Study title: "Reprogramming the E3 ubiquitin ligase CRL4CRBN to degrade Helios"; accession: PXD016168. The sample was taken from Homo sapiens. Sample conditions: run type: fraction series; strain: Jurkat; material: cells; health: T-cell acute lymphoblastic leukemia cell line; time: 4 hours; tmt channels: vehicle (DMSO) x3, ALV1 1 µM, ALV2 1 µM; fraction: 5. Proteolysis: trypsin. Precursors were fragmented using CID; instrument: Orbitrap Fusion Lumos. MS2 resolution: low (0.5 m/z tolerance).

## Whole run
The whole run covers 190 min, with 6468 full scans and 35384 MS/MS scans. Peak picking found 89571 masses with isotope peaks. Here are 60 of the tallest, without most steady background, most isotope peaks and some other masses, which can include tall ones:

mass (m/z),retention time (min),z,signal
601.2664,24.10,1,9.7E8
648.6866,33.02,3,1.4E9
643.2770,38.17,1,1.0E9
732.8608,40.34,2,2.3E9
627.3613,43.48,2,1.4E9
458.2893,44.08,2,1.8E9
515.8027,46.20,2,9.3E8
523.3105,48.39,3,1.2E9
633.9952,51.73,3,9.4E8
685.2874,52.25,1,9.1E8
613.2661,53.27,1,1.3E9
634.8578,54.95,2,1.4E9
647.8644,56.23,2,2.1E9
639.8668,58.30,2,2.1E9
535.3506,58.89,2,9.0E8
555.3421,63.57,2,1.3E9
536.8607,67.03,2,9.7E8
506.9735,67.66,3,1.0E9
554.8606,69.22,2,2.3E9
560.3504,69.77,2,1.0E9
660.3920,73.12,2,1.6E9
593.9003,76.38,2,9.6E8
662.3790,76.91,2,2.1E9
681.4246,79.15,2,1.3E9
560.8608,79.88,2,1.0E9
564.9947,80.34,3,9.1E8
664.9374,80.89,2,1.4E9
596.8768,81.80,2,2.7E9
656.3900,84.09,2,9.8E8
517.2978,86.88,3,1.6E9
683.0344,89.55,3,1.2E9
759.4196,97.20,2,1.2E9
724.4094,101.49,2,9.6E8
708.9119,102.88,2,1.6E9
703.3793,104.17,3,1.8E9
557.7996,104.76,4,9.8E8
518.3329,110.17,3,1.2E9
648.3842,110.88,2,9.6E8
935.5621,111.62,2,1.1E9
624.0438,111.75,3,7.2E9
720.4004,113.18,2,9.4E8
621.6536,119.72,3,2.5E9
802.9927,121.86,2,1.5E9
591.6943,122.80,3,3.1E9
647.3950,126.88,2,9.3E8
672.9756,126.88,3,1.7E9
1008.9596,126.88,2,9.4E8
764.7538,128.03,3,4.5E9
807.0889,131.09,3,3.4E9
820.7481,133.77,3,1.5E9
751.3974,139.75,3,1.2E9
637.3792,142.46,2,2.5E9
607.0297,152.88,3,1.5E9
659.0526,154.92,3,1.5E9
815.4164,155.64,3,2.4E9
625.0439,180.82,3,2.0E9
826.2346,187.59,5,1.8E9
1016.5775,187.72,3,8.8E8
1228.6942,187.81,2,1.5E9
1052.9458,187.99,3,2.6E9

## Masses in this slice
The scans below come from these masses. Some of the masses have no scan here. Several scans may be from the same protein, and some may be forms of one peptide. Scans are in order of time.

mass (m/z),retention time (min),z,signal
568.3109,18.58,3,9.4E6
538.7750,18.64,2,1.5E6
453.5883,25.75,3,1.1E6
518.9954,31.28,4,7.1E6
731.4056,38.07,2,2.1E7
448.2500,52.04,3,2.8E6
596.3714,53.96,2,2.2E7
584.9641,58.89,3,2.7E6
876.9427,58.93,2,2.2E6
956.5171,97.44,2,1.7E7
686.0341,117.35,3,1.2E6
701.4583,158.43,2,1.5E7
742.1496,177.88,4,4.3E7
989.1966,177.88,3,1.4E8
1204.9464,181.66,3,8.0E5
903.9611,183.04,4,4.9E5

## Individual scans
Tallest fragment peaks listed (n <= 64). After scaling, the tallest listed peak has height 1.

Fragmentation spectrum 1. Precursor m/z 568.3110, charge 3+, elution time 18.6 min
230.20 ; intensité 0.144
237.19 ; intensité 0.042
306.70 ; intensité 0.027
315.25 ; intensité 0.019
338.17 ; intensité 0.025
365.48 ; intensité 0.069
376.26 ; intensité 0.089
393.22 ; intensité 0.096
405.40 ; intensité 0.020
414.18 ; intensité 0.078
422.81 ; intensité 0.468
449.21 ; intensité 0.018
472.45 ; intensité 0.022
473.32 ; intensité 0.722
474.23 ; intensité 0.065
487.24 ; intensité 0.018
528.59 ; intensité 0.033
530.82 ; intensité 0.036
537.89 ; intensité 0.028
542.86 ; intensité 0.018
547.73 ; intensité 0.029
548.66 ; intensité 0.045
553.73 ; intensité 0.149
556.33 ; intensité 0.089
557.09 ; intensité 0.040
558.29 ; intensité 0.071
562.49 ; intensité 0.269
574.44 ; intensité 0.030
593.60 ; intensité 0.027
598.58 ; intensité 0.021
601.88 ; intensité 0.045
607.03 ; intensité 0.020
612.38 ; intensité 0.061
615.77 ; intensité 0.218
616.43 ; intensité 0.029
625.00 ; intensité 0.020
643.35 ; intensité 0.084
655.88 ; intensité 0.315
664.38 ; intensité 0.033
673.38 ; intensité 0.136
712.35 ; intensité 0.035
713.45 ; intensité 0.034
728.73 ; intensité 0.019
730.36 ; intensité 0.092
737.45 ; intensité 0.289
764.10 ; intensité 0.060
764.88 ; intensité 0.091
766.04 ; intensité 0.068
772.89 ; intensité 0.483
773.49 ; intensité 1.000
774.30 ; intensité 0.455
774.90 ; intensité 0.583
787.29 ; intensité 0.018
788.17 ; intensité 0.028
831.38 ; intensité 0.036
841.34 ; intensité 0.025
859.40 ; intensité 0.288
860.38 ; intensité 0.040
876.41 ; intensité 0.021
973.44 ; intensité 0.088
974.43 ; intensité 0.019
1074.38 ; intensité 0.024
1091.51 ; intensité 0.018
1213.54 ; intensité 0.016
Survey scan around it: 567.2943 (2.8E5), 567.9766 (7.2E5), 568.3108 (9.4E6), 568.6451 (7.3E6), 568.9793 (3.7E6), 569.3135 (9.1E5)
Ions assigned:
mz,ion
237.19,y2++
376.26,y1
393.22,b1
422.81,y5++
473.32,y2
474.23,y2 iso1
530.82,y7++
537.89,b7++
556.33,b2
562.49,prec-H2O+++
574.44,y8++
612.38,y3-NH3
615.77,b8++
643.35,b3
655.88,y9++
664.38,b9++
712.35,b4-H2O
730.36,b4
841.34,b5-H2O
859.40,b5
860.38,b5 iso1
973.44,b6
974.43,b6 iso1
1074.38,b7
First choice: [TMT6plex]-YYSSENTRPK[TMT6plex]
Assignment confidence: 0.99
From: Structural maintenance of chromosomes protein 6 (SMC6, Q96SB8)

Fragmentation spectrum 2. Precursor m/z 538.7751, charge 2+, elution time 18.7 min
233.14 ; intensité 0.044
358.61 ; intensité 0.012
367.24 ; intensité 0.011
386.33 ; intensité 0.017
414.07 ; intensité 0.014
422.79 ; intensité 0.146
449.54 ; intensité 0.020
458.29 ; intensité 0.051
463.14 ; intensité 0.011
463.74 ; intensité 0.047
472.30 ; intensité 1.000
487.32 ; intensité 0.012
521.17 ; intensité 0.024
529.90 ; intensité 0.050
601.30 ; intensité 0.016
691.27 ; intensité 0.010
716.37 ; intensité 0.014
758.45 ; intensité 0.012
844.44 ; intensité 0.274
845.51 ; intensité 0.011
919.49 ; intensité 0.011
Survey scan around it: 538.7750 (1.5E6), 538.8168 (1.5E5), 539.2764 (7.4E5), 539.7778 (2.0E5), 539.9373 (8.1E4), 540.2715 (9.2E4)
Ions assigned:
mz,ion
233.14,y2
458.29,y4-H2O
487.32,b3
529.90,prec-H2O++
716.37,b5
844.44,b6
845.51,b6 iso1
First choice: [TMT6plex]-GVTNDQVD
Assignment confidence: 0.99
From: RNA 3'-terminal phosphate cyclase-like protein (RCL1, Q9Y2P8)

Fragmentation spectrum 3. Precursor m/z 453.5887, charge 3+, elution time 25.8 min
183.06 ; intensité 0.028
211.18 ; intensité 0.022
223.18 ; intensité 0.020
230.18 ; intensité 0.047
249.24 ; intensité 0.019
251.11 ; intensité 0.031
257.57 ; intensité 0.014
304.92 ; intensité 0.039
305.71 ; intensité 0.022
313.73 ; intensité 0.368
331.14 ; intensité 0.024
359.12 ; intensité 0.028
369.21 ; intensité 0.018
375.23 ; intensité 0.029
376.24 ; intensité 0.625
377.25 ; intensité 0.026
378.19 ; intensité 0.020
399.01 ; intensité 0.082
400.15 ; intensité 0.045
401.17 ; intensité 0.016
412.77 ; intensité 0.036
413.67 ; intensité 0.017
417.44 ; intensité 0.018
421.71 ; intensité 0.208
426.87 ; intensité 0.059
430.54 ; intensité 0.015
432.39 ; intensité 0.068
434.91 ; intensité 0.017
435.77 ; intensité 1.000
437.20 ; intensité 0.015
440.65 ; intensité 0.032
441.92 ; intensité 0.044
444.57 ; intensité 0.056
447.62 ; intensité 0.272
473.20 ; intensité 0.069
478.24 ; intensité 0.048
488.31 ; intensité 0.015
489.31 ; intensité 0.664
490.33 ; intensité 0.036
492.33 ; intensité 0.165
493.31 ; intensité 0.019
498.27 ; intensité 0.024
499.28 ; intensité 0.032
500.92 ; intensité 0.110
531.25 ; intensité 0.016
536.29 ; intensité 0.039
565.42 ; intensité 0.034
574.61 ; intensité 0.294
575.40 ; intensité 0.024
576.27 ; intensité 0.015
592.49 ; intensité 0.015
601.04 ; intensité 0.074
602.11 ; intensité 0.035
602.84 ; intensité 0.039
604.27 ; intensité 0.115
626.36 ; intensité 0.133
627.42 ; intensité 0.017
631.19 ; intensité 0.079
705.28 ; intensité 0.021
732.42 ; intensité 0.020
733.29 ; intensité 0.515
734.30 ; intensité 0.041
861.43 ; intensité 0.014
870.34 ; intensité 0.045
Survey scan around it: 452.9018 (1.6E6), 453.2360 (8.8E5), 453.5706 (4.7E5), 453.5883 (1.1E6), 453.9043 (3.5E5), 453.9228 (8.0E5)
Ions assigned:
mz,ion
313.73,y3++
331.14,a1
376.24,y1
377.25,y1 iso1
435.77,b5++
447.62,prec-H2O+++
473.20,b2
489.31,y2
490.33,y2 iso1
492.33,b6++
500.92,y6++
604.27,b3
626.36,y3
627.42,y3 iso1
733.29,b4
734.30,b4 iso1
870.34,b5
First choice: [TMT6plex]-ENMEHLK[TMT6plex]
Assignment confidence: 0.99
From: Structural maintenance of chromosomes protein 6 (SMC6, Q96SB8)

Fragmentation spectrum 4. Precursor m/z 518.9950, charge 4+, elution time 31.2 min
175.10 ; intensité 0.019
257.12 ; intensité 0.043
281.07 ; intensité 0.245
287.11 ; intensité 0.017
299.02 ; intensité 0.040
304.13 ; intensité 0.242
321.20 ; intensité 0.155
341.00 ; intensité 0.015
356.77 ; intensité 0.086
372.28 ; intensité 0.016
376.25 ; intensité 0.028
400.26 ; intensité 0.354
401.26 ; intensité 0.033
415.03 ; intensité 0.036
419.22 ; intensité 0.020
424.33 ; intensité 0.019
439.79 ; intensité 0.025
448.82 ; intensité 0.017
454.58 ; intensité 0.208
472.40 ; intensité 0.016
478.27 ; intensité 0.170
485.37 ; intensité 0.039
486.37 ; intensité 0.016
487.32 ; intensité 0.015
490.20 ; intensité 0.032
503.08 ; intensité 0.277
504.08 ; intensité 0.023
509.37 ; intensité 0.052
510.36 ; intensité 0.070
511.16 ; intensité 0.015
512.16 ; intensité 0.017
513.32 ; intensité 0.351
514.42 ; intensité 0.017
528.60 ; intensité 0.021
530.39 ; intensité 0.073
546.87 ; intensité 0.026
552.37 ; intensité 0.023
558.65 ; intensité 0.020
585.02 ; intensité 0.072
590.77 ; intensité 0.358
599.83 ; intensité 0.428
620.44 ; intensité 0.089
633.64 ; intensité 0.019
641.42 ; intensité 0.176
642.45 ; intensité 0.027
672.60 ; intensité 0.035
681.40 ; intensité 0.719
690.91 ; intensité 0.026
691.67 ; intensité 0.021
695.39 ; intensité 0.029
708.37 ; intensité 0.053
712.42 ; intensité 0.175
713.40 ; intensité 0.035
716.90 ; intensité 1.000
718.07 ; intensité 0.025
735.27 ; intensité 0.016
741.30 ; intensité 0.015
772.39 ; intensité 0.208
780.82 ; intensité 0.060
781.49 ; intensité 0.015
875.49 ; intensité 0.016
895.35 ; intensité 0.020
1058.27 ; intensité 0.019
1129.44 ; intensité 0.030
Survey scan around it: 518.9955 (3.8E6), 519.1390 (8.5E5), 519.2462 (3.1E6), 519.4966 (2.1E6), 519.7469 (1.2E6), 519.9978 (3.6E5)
Ions assigned:
mz,ion
175.10,y1
304.13,y2
321.20,b4++
356.77,b5++
400.26,b2
401.26,b2 iso1
439.79,y7++
454.58,y10+++
478.27,y11+++
485.37,a3
490.20,y4
509.37,b7-H2O++
513.32,b3
514.42,b3 iso1
590.77,b13+++ or y9-H2O++
599.83,y9++
641.42,b4
642.45,b4 iso1
681.40,y10++
695.39,b5-NH3
712.42,b5
713.40,b5 iso1
716.90,y11++
780.82,y12++
875.49,b6
First choice: [TMT6plex]-GLLQAYC[Carbamidomethyl]C[Carbamidomethyl]HNHADER
Assignment confidence: 0.99
From: Structural maintenance of chromosomes protein 6 (SMC6, Q96SB8)

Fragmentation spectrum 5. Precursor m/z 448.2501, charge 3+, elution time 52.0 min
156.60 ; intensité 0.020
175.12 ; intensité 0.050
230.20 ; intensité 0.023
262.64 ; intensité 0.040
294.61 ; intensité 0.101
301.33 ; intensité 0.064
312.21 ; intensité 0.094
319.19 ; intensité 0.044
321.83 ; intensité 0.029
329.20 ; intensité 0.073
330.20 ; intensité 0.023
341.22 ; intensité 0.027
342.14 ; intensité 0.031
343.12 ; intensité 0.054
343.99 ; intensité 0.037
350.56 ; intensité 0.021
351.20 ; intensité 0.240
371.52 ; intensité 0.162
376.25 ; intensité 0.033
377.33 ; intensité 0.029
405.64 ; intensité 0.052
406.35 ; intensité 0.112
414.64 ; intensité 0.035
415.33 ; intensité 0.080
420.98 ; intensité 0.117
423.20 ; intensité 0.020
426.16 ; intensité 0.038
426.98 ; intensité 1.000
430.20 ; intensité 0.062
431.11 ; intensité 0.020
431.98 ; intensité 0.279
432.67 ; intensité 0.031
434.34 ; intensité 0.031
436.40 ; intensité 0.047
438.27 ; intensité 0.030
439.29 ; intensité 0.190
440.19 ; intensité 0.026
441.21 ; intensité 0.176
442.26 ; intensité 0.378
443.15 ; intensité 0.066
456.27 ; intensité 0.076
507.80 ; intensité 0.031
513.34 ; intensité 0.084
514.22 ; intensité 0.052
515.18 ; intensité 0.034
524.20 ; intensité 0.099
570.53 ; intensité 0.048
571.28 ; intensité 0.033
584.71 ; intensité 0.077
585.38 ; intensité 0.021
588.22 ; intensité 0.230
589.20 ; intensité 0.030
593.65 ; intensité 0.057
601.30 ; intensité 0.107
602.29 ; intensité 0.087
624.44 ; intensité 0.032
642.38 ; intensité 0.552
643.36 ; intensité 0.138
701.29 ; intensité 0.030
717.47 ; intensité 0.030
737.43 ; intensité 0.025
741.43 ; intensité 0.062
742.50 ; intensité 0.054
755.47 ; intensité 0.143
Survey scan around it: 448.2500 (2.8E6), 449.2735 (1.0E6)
Ions assigned:
mz,ion
175.12,y1
294.61,y4++
312.21,y2
351.20,y5++
423.20,y3-H2O
438.27,b2-H2O
441.21,y3
442.26,prec-H2O+++
456.27,b2
513.34,b3
588.22,y4
589.20,y4 iso1
642.38,b4
643.36,b4 iso1
701.29,y5
737.43,b5-H2O
755.47,b5
First choice: [TMT6plex]-LLGEIM[Oxidation]EHR
Assignment confidence: 0.99
From: Structural maintenance of chromosomes protein 6 (SMC6, Q96SB8)

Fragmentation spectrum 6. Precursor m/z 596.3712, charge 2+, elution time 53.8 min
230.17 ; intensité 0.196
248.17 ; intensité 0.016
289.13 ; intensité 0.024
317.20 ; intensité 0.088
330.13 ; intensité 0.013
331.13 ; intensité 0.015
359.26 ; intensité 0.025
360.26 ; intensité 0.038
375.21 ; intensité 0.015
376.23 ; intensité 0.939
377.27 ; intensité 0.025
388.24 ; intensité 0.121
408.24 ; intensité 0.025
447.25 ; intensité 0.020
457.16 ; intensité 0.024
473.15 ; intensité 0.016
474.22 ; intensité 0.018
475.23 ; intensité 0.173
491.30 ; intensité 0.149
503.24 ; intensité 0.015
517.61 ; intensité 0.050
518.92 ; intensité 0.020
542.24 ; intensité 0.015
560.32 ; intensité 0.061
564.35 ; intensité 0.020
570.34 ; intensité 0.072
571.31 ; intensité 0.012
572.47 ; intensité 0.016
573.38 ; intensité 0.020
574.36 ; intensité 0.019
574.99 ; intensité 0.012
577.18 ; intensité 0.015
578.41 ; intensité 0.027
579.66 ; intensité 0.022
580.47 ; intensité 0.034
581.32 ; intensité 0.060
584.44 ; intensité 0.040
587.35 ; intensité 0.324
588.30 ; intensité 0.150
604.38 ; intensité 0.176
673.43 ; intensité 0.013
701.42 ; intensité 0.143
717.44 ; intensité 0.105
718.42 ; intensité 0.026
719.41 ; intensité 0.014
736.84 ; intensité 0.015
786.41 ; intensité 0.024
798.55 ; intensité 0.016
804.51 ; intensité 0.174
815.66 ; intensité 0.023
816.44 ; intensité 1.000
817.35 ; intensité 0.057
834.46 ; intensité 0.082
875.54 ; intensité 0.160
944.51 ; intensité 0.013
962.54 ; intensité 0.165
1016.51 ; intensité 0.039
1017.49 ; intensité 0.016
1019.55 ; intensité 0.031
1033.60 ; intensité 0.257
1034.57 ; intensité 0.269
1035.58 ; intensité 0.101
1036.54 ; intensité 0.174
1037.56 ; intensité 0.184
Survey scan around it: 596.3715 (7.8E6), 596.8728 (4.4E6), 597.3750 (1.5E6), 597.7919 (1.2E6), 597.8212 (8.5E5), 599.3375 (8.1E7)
Ions assigned:
mz,ion
289.13,a1
317.20,b1
360.26,a2
376.23,y1
377.27,y1 iso1
388.24,b2
447.25,a3
457.16,b3-H2O
475.23,b3
491.30,y2
560.32,a4
570.34,b4-H2O
571.31,b4-H2O iso1
587.35,prec-H2O++
604.38,y3
701.42,b5
717.44,y4
718.42,y4 iso1
786.41,y5-H2O
804.51,y5
816.44,b6
817.35,b6 iso1
875.54,y6
First choice: [TMT6plex]-SASILDK[TMT6plex]
Assignment confidence: 0.99
From: Structural maintenance of chromosomes protein 6 (SMC6, Q96SB8)

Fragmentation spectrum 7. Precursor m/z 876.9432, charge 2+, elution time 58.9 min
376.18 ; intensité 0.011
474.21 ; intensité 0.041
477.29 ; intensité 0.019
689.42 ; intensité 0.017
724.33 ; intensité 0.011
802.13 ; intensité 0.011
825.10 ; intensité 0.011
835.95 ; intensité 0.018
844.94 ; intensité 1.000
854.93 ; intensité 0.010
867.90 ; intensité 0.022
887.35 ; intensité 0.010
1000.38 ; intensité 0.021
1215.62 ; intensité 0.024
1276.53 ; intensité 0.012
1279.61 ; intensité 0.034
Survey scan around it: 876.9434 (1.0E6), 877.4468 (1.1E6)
Ions assigned:
mz,ion
376.18,y1
474.21,b2
477.29,y2
724.33,b4
867.90,prec-H2O++
887.35,b5
1000.38,b6
1276.53,b8
1279.61,y8
First choice: [TMT6plex]-EDYSYIM[Oxidation]ETK[TMT6plex]
Assignment confidence: 0.90
From: Structural maintenance of chromosomes protein 6 (SMC6, Q96SB8)

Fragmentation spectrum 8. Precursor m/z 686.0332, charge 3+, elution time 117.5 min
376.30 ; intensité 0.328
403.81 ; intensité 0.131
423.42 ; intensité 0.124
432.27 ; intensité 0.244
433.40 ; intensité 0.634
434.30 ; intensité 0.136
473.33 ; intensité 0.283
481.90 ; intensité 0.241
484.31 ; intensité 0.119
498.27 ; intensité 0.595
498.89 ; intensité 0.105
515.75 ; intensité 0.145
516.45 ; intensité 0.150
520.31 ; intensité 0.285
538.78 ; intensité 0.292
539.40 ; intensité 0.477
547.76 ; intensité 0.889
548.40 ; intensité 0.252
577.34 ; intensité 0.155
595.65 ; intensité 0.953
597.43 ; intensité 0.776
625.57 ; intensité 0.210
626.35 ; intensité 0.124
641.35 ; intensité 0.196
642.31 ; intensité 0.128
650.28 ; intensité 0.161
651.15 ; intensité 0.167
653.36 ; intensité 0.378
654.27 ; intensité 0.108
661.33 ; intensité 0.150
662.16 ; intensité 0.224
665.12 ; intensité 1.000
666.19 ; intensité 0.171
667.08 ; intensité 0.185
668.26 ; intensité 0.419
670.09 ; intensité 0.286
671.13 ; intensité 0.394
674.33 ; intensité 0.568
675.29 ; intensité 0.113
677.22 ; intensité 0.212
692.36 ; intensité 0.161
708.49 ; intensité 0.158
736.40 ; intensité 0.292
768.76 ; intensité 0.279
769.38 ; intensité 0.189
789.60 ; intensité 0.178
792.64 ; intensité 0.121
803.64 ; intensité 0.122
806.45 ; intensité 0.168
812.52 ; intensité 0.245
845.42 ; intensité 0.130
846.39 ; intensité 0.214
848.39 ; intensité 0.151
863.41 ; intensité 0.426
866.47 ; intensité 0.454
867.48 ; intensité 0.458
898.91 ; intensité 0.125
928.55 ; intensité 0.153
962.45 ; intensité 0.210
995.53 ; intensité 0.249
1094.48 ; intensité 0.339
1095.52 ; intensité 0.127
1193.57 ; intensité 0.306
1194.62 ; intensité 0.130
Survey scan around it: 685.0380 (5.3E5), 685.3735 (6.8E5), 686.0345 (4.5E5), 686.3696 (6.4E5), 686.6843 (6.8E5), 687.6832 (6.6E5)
Ions assigned:
mz,ion
376.30,y1
403.81,y6++
432.27,y7++
433.40,y2
481.90,y8++
520.31,y3
538.78,b8-H2O++
547.76,b8++
577.34,y4
597.43,b9++
662.16,y11++
692.36,y5
769.38,b13++
806.45,y6
845.42,y7-H2O
846.39,y7-NH3
848.39,b6
863.41,y7
962.45,y8
995.53,b7
1094.48,b8
1095.52,b8 iso1
1193.57,b9
1194.62,b9 iso1
First choice: [TMT6plex]-FGSNVNFVVGNN[Deamidated]GSGK[TMT6plex]
Assignment confidence: 0.99
From: Structural maintenance of chromosomes protein 6 (SMC6, Q96SB8)

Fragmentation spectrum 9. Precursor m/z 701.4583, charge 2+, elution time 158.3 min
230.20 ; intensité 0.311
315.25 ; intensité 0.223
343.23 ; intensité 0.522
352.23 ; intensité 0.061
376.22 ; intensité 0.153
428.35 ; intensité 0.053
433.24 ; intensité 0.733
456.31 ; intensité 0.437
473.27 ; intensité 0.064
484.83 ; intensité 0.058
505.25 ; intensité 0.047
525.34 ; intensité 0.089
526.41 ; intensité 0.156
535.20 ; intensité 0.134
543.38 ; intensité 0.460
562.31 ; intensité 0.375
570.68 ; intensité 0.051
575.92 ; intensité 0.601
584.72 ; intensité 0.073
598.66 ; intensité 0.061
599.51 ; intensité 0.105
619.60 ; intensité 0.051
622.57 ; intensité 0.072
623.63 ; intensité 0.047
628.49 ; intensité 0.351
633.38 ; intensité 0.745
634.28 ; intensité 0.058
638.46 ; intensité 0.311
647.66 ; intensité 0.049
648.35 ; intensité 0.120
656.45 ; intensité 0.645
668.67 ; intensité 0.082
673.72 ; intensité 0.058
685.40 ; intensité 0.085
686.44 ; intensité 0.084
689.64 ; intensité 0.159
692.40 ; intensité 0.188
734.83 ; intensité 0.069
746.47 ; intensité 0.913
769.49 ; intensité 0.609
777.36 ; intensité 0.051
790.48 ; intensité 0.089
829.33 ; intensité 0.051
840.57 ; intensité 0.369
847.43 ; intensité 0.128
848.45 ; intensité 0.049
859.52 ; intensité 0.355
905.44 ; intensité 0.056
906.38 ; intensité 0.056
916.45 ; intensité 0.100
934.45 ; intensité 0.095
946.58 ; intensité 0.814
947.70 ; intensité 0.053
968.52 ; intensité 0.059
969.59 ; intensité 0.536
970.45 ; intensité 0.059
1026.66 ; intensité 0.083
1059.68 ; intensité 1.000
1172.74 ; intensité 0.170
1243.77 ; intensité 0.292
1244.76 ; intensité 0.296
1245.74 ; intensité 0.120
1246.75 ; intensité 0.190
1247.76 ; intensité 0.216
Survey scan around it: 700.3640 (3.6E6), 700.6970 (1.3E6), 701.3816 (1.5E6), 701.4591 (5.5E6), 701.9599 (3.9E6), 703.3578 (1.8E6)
Ions assigned:
mz,ion
315.25,a1
343.23,b1
376.22,y1
428.35,a2
433.24,y2
456.31,b2
525.34,b3-H2O
543.38,b3
562.31,y3
633.38,y4
634.28,y4 iso1
638.46,b4-H2O
656.45,b4
692.40,prec-H2O++
746.47,y5
769.49,b5
840.57,b6
859.52,y6
946.58,y7
947.70,y7 iso1
969.59,b7
970.45,b7 iso1
1026.66,b8
1059.68,y8
First choice: [TMT6plex]-IISIIAEGK[TMT6plex]
Assignment confidence: 0.99
From: Ran-binding protein 6 (RANBP6, O60518)

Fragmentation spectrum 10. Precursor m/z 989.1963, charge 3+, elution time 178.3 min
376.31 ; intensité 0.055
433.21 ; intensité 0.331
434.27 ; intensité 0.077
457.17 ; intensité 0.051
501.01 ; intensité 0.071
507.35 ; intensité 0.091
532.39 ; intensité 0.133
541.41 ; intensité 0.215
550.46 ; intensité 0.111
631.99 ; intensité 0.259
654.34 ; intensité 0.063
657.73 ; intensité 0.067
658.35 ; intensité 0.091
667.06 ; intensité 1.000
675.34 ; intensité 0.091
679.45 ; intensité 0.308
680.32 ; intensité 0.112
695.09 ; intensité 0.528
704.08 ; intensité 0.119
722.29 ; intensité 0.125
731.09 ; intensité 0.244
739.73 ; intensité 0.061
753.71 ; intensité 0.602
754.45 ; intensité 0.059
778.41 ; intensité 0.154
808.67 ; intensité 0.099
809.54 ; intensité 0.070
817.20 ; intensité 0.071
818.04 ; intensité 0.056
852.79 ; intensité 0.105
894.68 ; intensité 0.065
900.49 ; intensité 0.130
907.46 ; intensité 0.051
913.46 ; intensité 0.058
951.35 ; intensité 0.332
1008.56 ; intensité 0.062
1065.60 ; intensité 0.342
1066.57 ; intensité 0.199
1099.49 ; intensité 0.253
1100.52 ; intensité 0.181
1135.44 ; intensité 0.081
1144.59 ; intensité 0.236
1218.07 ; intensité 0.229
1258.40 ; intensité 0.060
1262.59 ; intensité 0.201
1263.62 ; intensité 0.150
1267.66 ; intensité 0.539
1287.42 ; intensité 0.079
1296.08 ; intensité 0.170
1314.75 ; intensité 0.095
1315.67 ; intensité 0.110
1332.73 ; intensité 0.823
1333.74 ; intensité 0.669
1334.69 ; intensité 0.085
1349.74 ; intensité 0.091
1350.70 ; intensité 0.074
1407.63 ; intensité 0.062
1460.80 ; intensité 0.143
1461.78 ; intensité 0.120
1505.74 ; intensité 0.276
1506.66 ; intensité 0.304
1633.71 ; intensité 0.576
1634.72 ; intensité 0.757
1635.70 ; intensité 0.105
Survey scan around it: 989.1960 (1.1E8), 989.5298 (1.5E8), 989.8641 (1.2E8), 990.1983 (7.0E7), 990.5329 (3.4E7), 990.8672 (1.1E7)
Ions assigned:
mz,ion
376.31,y1
433.21,y2
434.27,y2 iso1
457.17,b7++
507.35,b3
532.39,y3
550.46,b9++
631.99,b10++
667.06,y11++
675.34,b11++
679.45,y4
680.32,y4 iso1
695.09,b12-H2O++
704.08,b12++
731.09,y12++
753.71,b13++
778.41,y5
852.79,y15++
894.68,b16++
907.46,y6
913.46,b7
951.35,b17++
1008.56,y7
1065.60,y8
1066.57,y8 iso1
1099.49,b9
1100.52,b9 iso1
1218.07,b22++
1262.59,b10
1263.62,b10 iso1
1287.42,y24++
1296.08,b24++
1314.75,y11-H2O
1315.67,y11-NH3
1332.73,y11
1333.74,y11 iso1
1349.74,b11
1350.70,b11 iso1
1460.80,y12
1461.78,y12 iso1
1505.74,b13
1506.66,b13 iso1
1633.71,b14
First choice: [TMT6plex]-YGGPPPDSVYSGVQPGIGTEVFVGK[TMT6plex]
Assignment confidence: 0.99
From: Heterogeneous nuclear ribonucleoprotein R (HNRNPR, O43390)

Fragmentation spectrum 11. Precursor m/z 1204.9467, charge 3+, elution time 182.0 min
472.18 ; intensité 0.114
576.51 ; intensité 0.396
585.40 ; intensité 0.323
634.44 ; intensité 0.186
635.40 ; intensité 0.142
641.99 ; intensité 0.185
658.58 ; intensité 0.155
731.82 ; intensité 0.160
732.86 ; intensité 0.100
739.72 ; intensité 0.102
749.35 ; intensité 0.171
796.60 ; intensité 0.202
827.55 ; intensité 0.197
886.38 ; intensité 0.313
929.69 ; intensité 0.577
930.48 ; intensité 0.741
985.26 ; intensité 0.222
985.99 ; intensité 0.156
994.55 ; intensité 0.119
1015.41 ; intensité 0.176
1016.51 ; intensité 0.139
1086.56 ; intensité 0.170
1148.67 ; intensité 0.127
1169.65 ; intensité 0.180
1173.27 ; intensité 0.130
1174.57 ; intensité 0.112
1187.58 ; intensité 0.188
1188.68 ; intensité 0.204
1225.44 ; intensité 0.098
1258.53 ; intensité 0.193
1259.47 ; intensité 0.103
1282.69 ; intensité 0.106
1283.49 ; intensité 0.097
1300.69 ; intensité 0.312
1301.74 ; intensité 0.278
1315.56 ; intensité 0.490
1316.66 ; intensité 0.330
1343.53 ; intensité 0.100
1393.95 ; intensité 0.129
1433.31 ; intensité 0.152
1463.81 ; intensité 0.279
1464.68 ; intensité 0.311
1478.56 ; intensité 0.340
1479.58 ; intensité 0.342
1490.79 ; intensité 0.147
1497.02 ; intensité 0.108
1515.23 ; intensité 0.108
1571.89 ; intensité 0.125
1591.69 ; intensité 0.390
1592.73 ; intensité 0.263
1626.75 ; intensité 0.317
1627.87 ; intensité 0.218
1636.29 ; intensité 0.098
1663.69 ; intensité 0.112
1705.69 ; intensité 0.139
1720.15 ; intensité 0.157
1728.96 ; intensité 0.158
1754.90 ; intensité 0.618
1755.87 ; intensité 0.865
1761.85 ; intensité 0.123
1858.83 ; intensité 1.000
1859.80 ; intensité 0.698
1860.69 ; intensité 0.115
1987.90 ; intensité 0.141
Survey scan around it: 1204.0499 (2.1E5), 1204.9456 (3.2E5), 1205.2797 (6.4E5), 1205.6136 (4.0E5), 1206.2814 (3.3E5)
Ions assigned:
mz,ion
472.18,b2
585.40,b3
634.44,y5
739.72,y13++
749.35,y6
796.60,y14++
827.55,b5
886.38,y7
929.69,y25+++ or y17++
1015.41,y8
1016.51,y8 iso1
1086.56,b8
1187.58,b9
1258.53,y11
1259.47,y11 iso1
1282.69,b10-H2O
1300.69,b10
1301.74,b10 iso1
1315.56,y12
1316.66,y12 iso1
1343.53,y24++
1393.95,y25++
1463.81,b11
1464.68,b11 iso1
1478.56,y13
1479.58,y13 iso1
1591.69,y14
1592.73,y14 iso1
1626.75,b12
1627.87,b12 iso1
1636.29,y29++
1663.69,b28++
1720.15,b29++
1754.90,b13
1761.85,y16
1858.83,y17
1859.80,y17 iso1
First choice: [TMT6plex]-IEINQTGTTLYYQPGLLYGGSVEHDC[Carbamidomethyl]SVLR
Assignment confidence: 0.99
From: RNA 3'-terminal phosphate cyclase-like protein (RCL1, Q9Y2P8)

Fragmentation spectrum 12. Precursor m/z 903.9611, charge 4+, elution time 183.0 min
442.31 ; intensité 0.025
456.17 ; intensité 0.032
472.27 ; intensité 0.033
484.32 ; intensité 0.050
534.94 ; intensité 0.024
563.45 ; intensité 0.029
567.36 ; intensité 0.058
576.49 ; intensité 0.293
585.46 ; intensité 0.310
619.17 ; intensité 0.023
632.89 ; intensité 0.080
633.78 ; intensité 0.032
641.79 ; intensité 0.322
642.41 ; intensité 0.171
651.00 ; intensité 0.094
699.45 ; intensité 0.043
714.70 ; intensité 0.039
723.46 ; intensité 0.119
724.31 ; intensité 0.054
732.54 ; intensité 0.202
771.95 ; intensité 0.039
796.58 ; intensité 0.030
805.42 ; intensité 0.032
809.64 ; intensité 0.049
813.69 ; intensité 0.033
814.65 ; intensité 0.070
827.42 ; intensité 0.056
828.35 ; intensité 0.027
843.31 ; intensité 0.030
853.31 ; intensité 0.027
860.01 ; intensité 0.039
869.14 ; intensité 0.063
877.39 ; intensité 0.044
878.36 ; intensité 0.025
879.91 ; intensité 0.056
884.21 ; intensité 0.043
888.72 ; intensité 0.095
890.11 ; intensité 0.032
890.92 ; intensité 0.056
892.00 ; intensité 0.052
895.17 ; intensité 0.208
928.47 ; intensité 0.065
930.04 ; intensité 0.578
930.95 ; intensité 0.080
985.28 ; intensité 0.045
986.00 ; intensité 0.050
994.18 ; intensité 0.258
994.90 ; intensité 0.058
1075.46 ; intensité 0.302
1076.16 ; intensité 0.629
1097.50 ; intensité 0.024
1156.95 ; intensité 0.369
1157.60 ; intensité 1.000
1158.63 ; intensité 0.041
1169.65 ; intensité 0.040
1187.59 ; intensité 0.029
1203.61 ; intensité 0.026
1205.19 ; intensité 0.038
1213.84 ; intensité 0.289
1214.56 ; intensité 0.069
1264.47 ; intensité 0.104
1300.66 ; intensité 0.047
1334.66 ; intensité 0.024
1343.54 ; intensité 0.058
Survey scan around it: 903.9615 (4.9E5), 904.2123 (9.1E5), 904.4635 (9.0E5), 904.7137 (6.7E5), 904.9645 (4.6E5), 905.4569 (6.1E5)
The same neutral mass as scan 11, in a different charge state. Recurring here: that scan's b2, b3, b5, b9 and b10.
Ions assigned:
mz,ion
472.27,b2
567.36,b3-H2O
585.46,b3
651.00,b10++
699.45,b4
827.42,b5
828.35,b5 iso1
928.47,b6
930.04,y17++
994.18,y18++
1075.46,y19++
1097.50,y9-NH3
1156.95,y20++
1187.59,b9
1213.84,y21++
1264.47,y22++
1300.66,b10
First choice: [TMT6plex]-IEINQTGTTLYYQPGLLYGGSVEHDC[Carbamidomethyl]SVLR
Assignment confidence: 0.90
From: RNA 3'-terminal phosphate cyclase-like protein (RCL1, Q9Y2P8)

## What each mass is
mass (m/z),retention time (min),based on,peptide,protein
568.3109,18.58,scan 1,[TMT6plex]-YYSSENTRPK[TMT6plex],SMC6
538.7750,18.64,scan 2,[TMT6plex]-GVTNDQVD,RCL1
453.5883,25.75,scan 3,[TMT6plex]-ENMEHLK[TMT6plex],SMC6
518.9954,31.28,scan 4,[TMT6plex]-GLLQAYC[Carbamidomethyl]C[Carbamidomethyl]HNHADER,SMC6
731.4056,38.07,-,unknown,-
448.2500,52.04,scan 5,[TMT6plex]-LLGEIM[Oxidation]EHR,SMC6
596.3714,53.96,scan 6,[TMT6plex]-SASILDK[TMT6plex],SMC6
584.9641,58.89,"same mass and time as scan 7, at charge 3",[TMT6plex]-EDYSYIM[Oxidation]ETK[TMT6plex],SMC6
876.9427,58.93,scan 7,[TMT6plex]-EDYSYIM[Oxidation]ETK[TMT6plex],SMC6
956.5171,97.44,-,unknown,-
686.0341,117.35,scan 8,[TMT6plex]-FGSNVNFVVGNN[Deamidated]GSGK[TMT6plex],SMC6
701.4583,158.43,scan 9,[TMT6plex]-IISIIAEGK[TMT6plex],RANBP6
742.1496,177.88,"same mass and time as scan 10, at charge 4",[TMT6plex]-YGGPPPDSVYSGVQPGIGTEVFVGK[TMT6plex],HNRNPR
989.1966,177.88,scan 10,[TMT6plex]-YGGPPPDSVYSGVQPGIGTEVFVGK[TMT6plex],HNRNPR
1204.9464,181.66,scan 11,[TMT6plex]-IEINQTGTTLYYQPGLLYGGSVEHDC[Carbamidomethyl]SVLR,RCL1
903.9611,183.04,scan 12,[TMT6plex]-IEINQTGTTLYYQPGLLYGGSVEHDC[Carbamidomethyl]SVLR,RCL1

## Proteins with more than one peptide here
- Scans 1, 3, 4, 5, 6, 7 and 8: 7 peptides of Structural maintenance of chromosomes protein 6 (SMC6, Q96SB8). These scans cover residues 67-82, 221-230, 529-543, 649-658, 764-770, 863-869 and 918-926 of its 1091 residues.
- Scans 2, 11 and 12: 2 peptides of RNA 3'-terminal phosphate cyclase-like protein (RCL1, Q9Y2P8). These scans cover residues 64-93 and 119-126 of its 373 residues.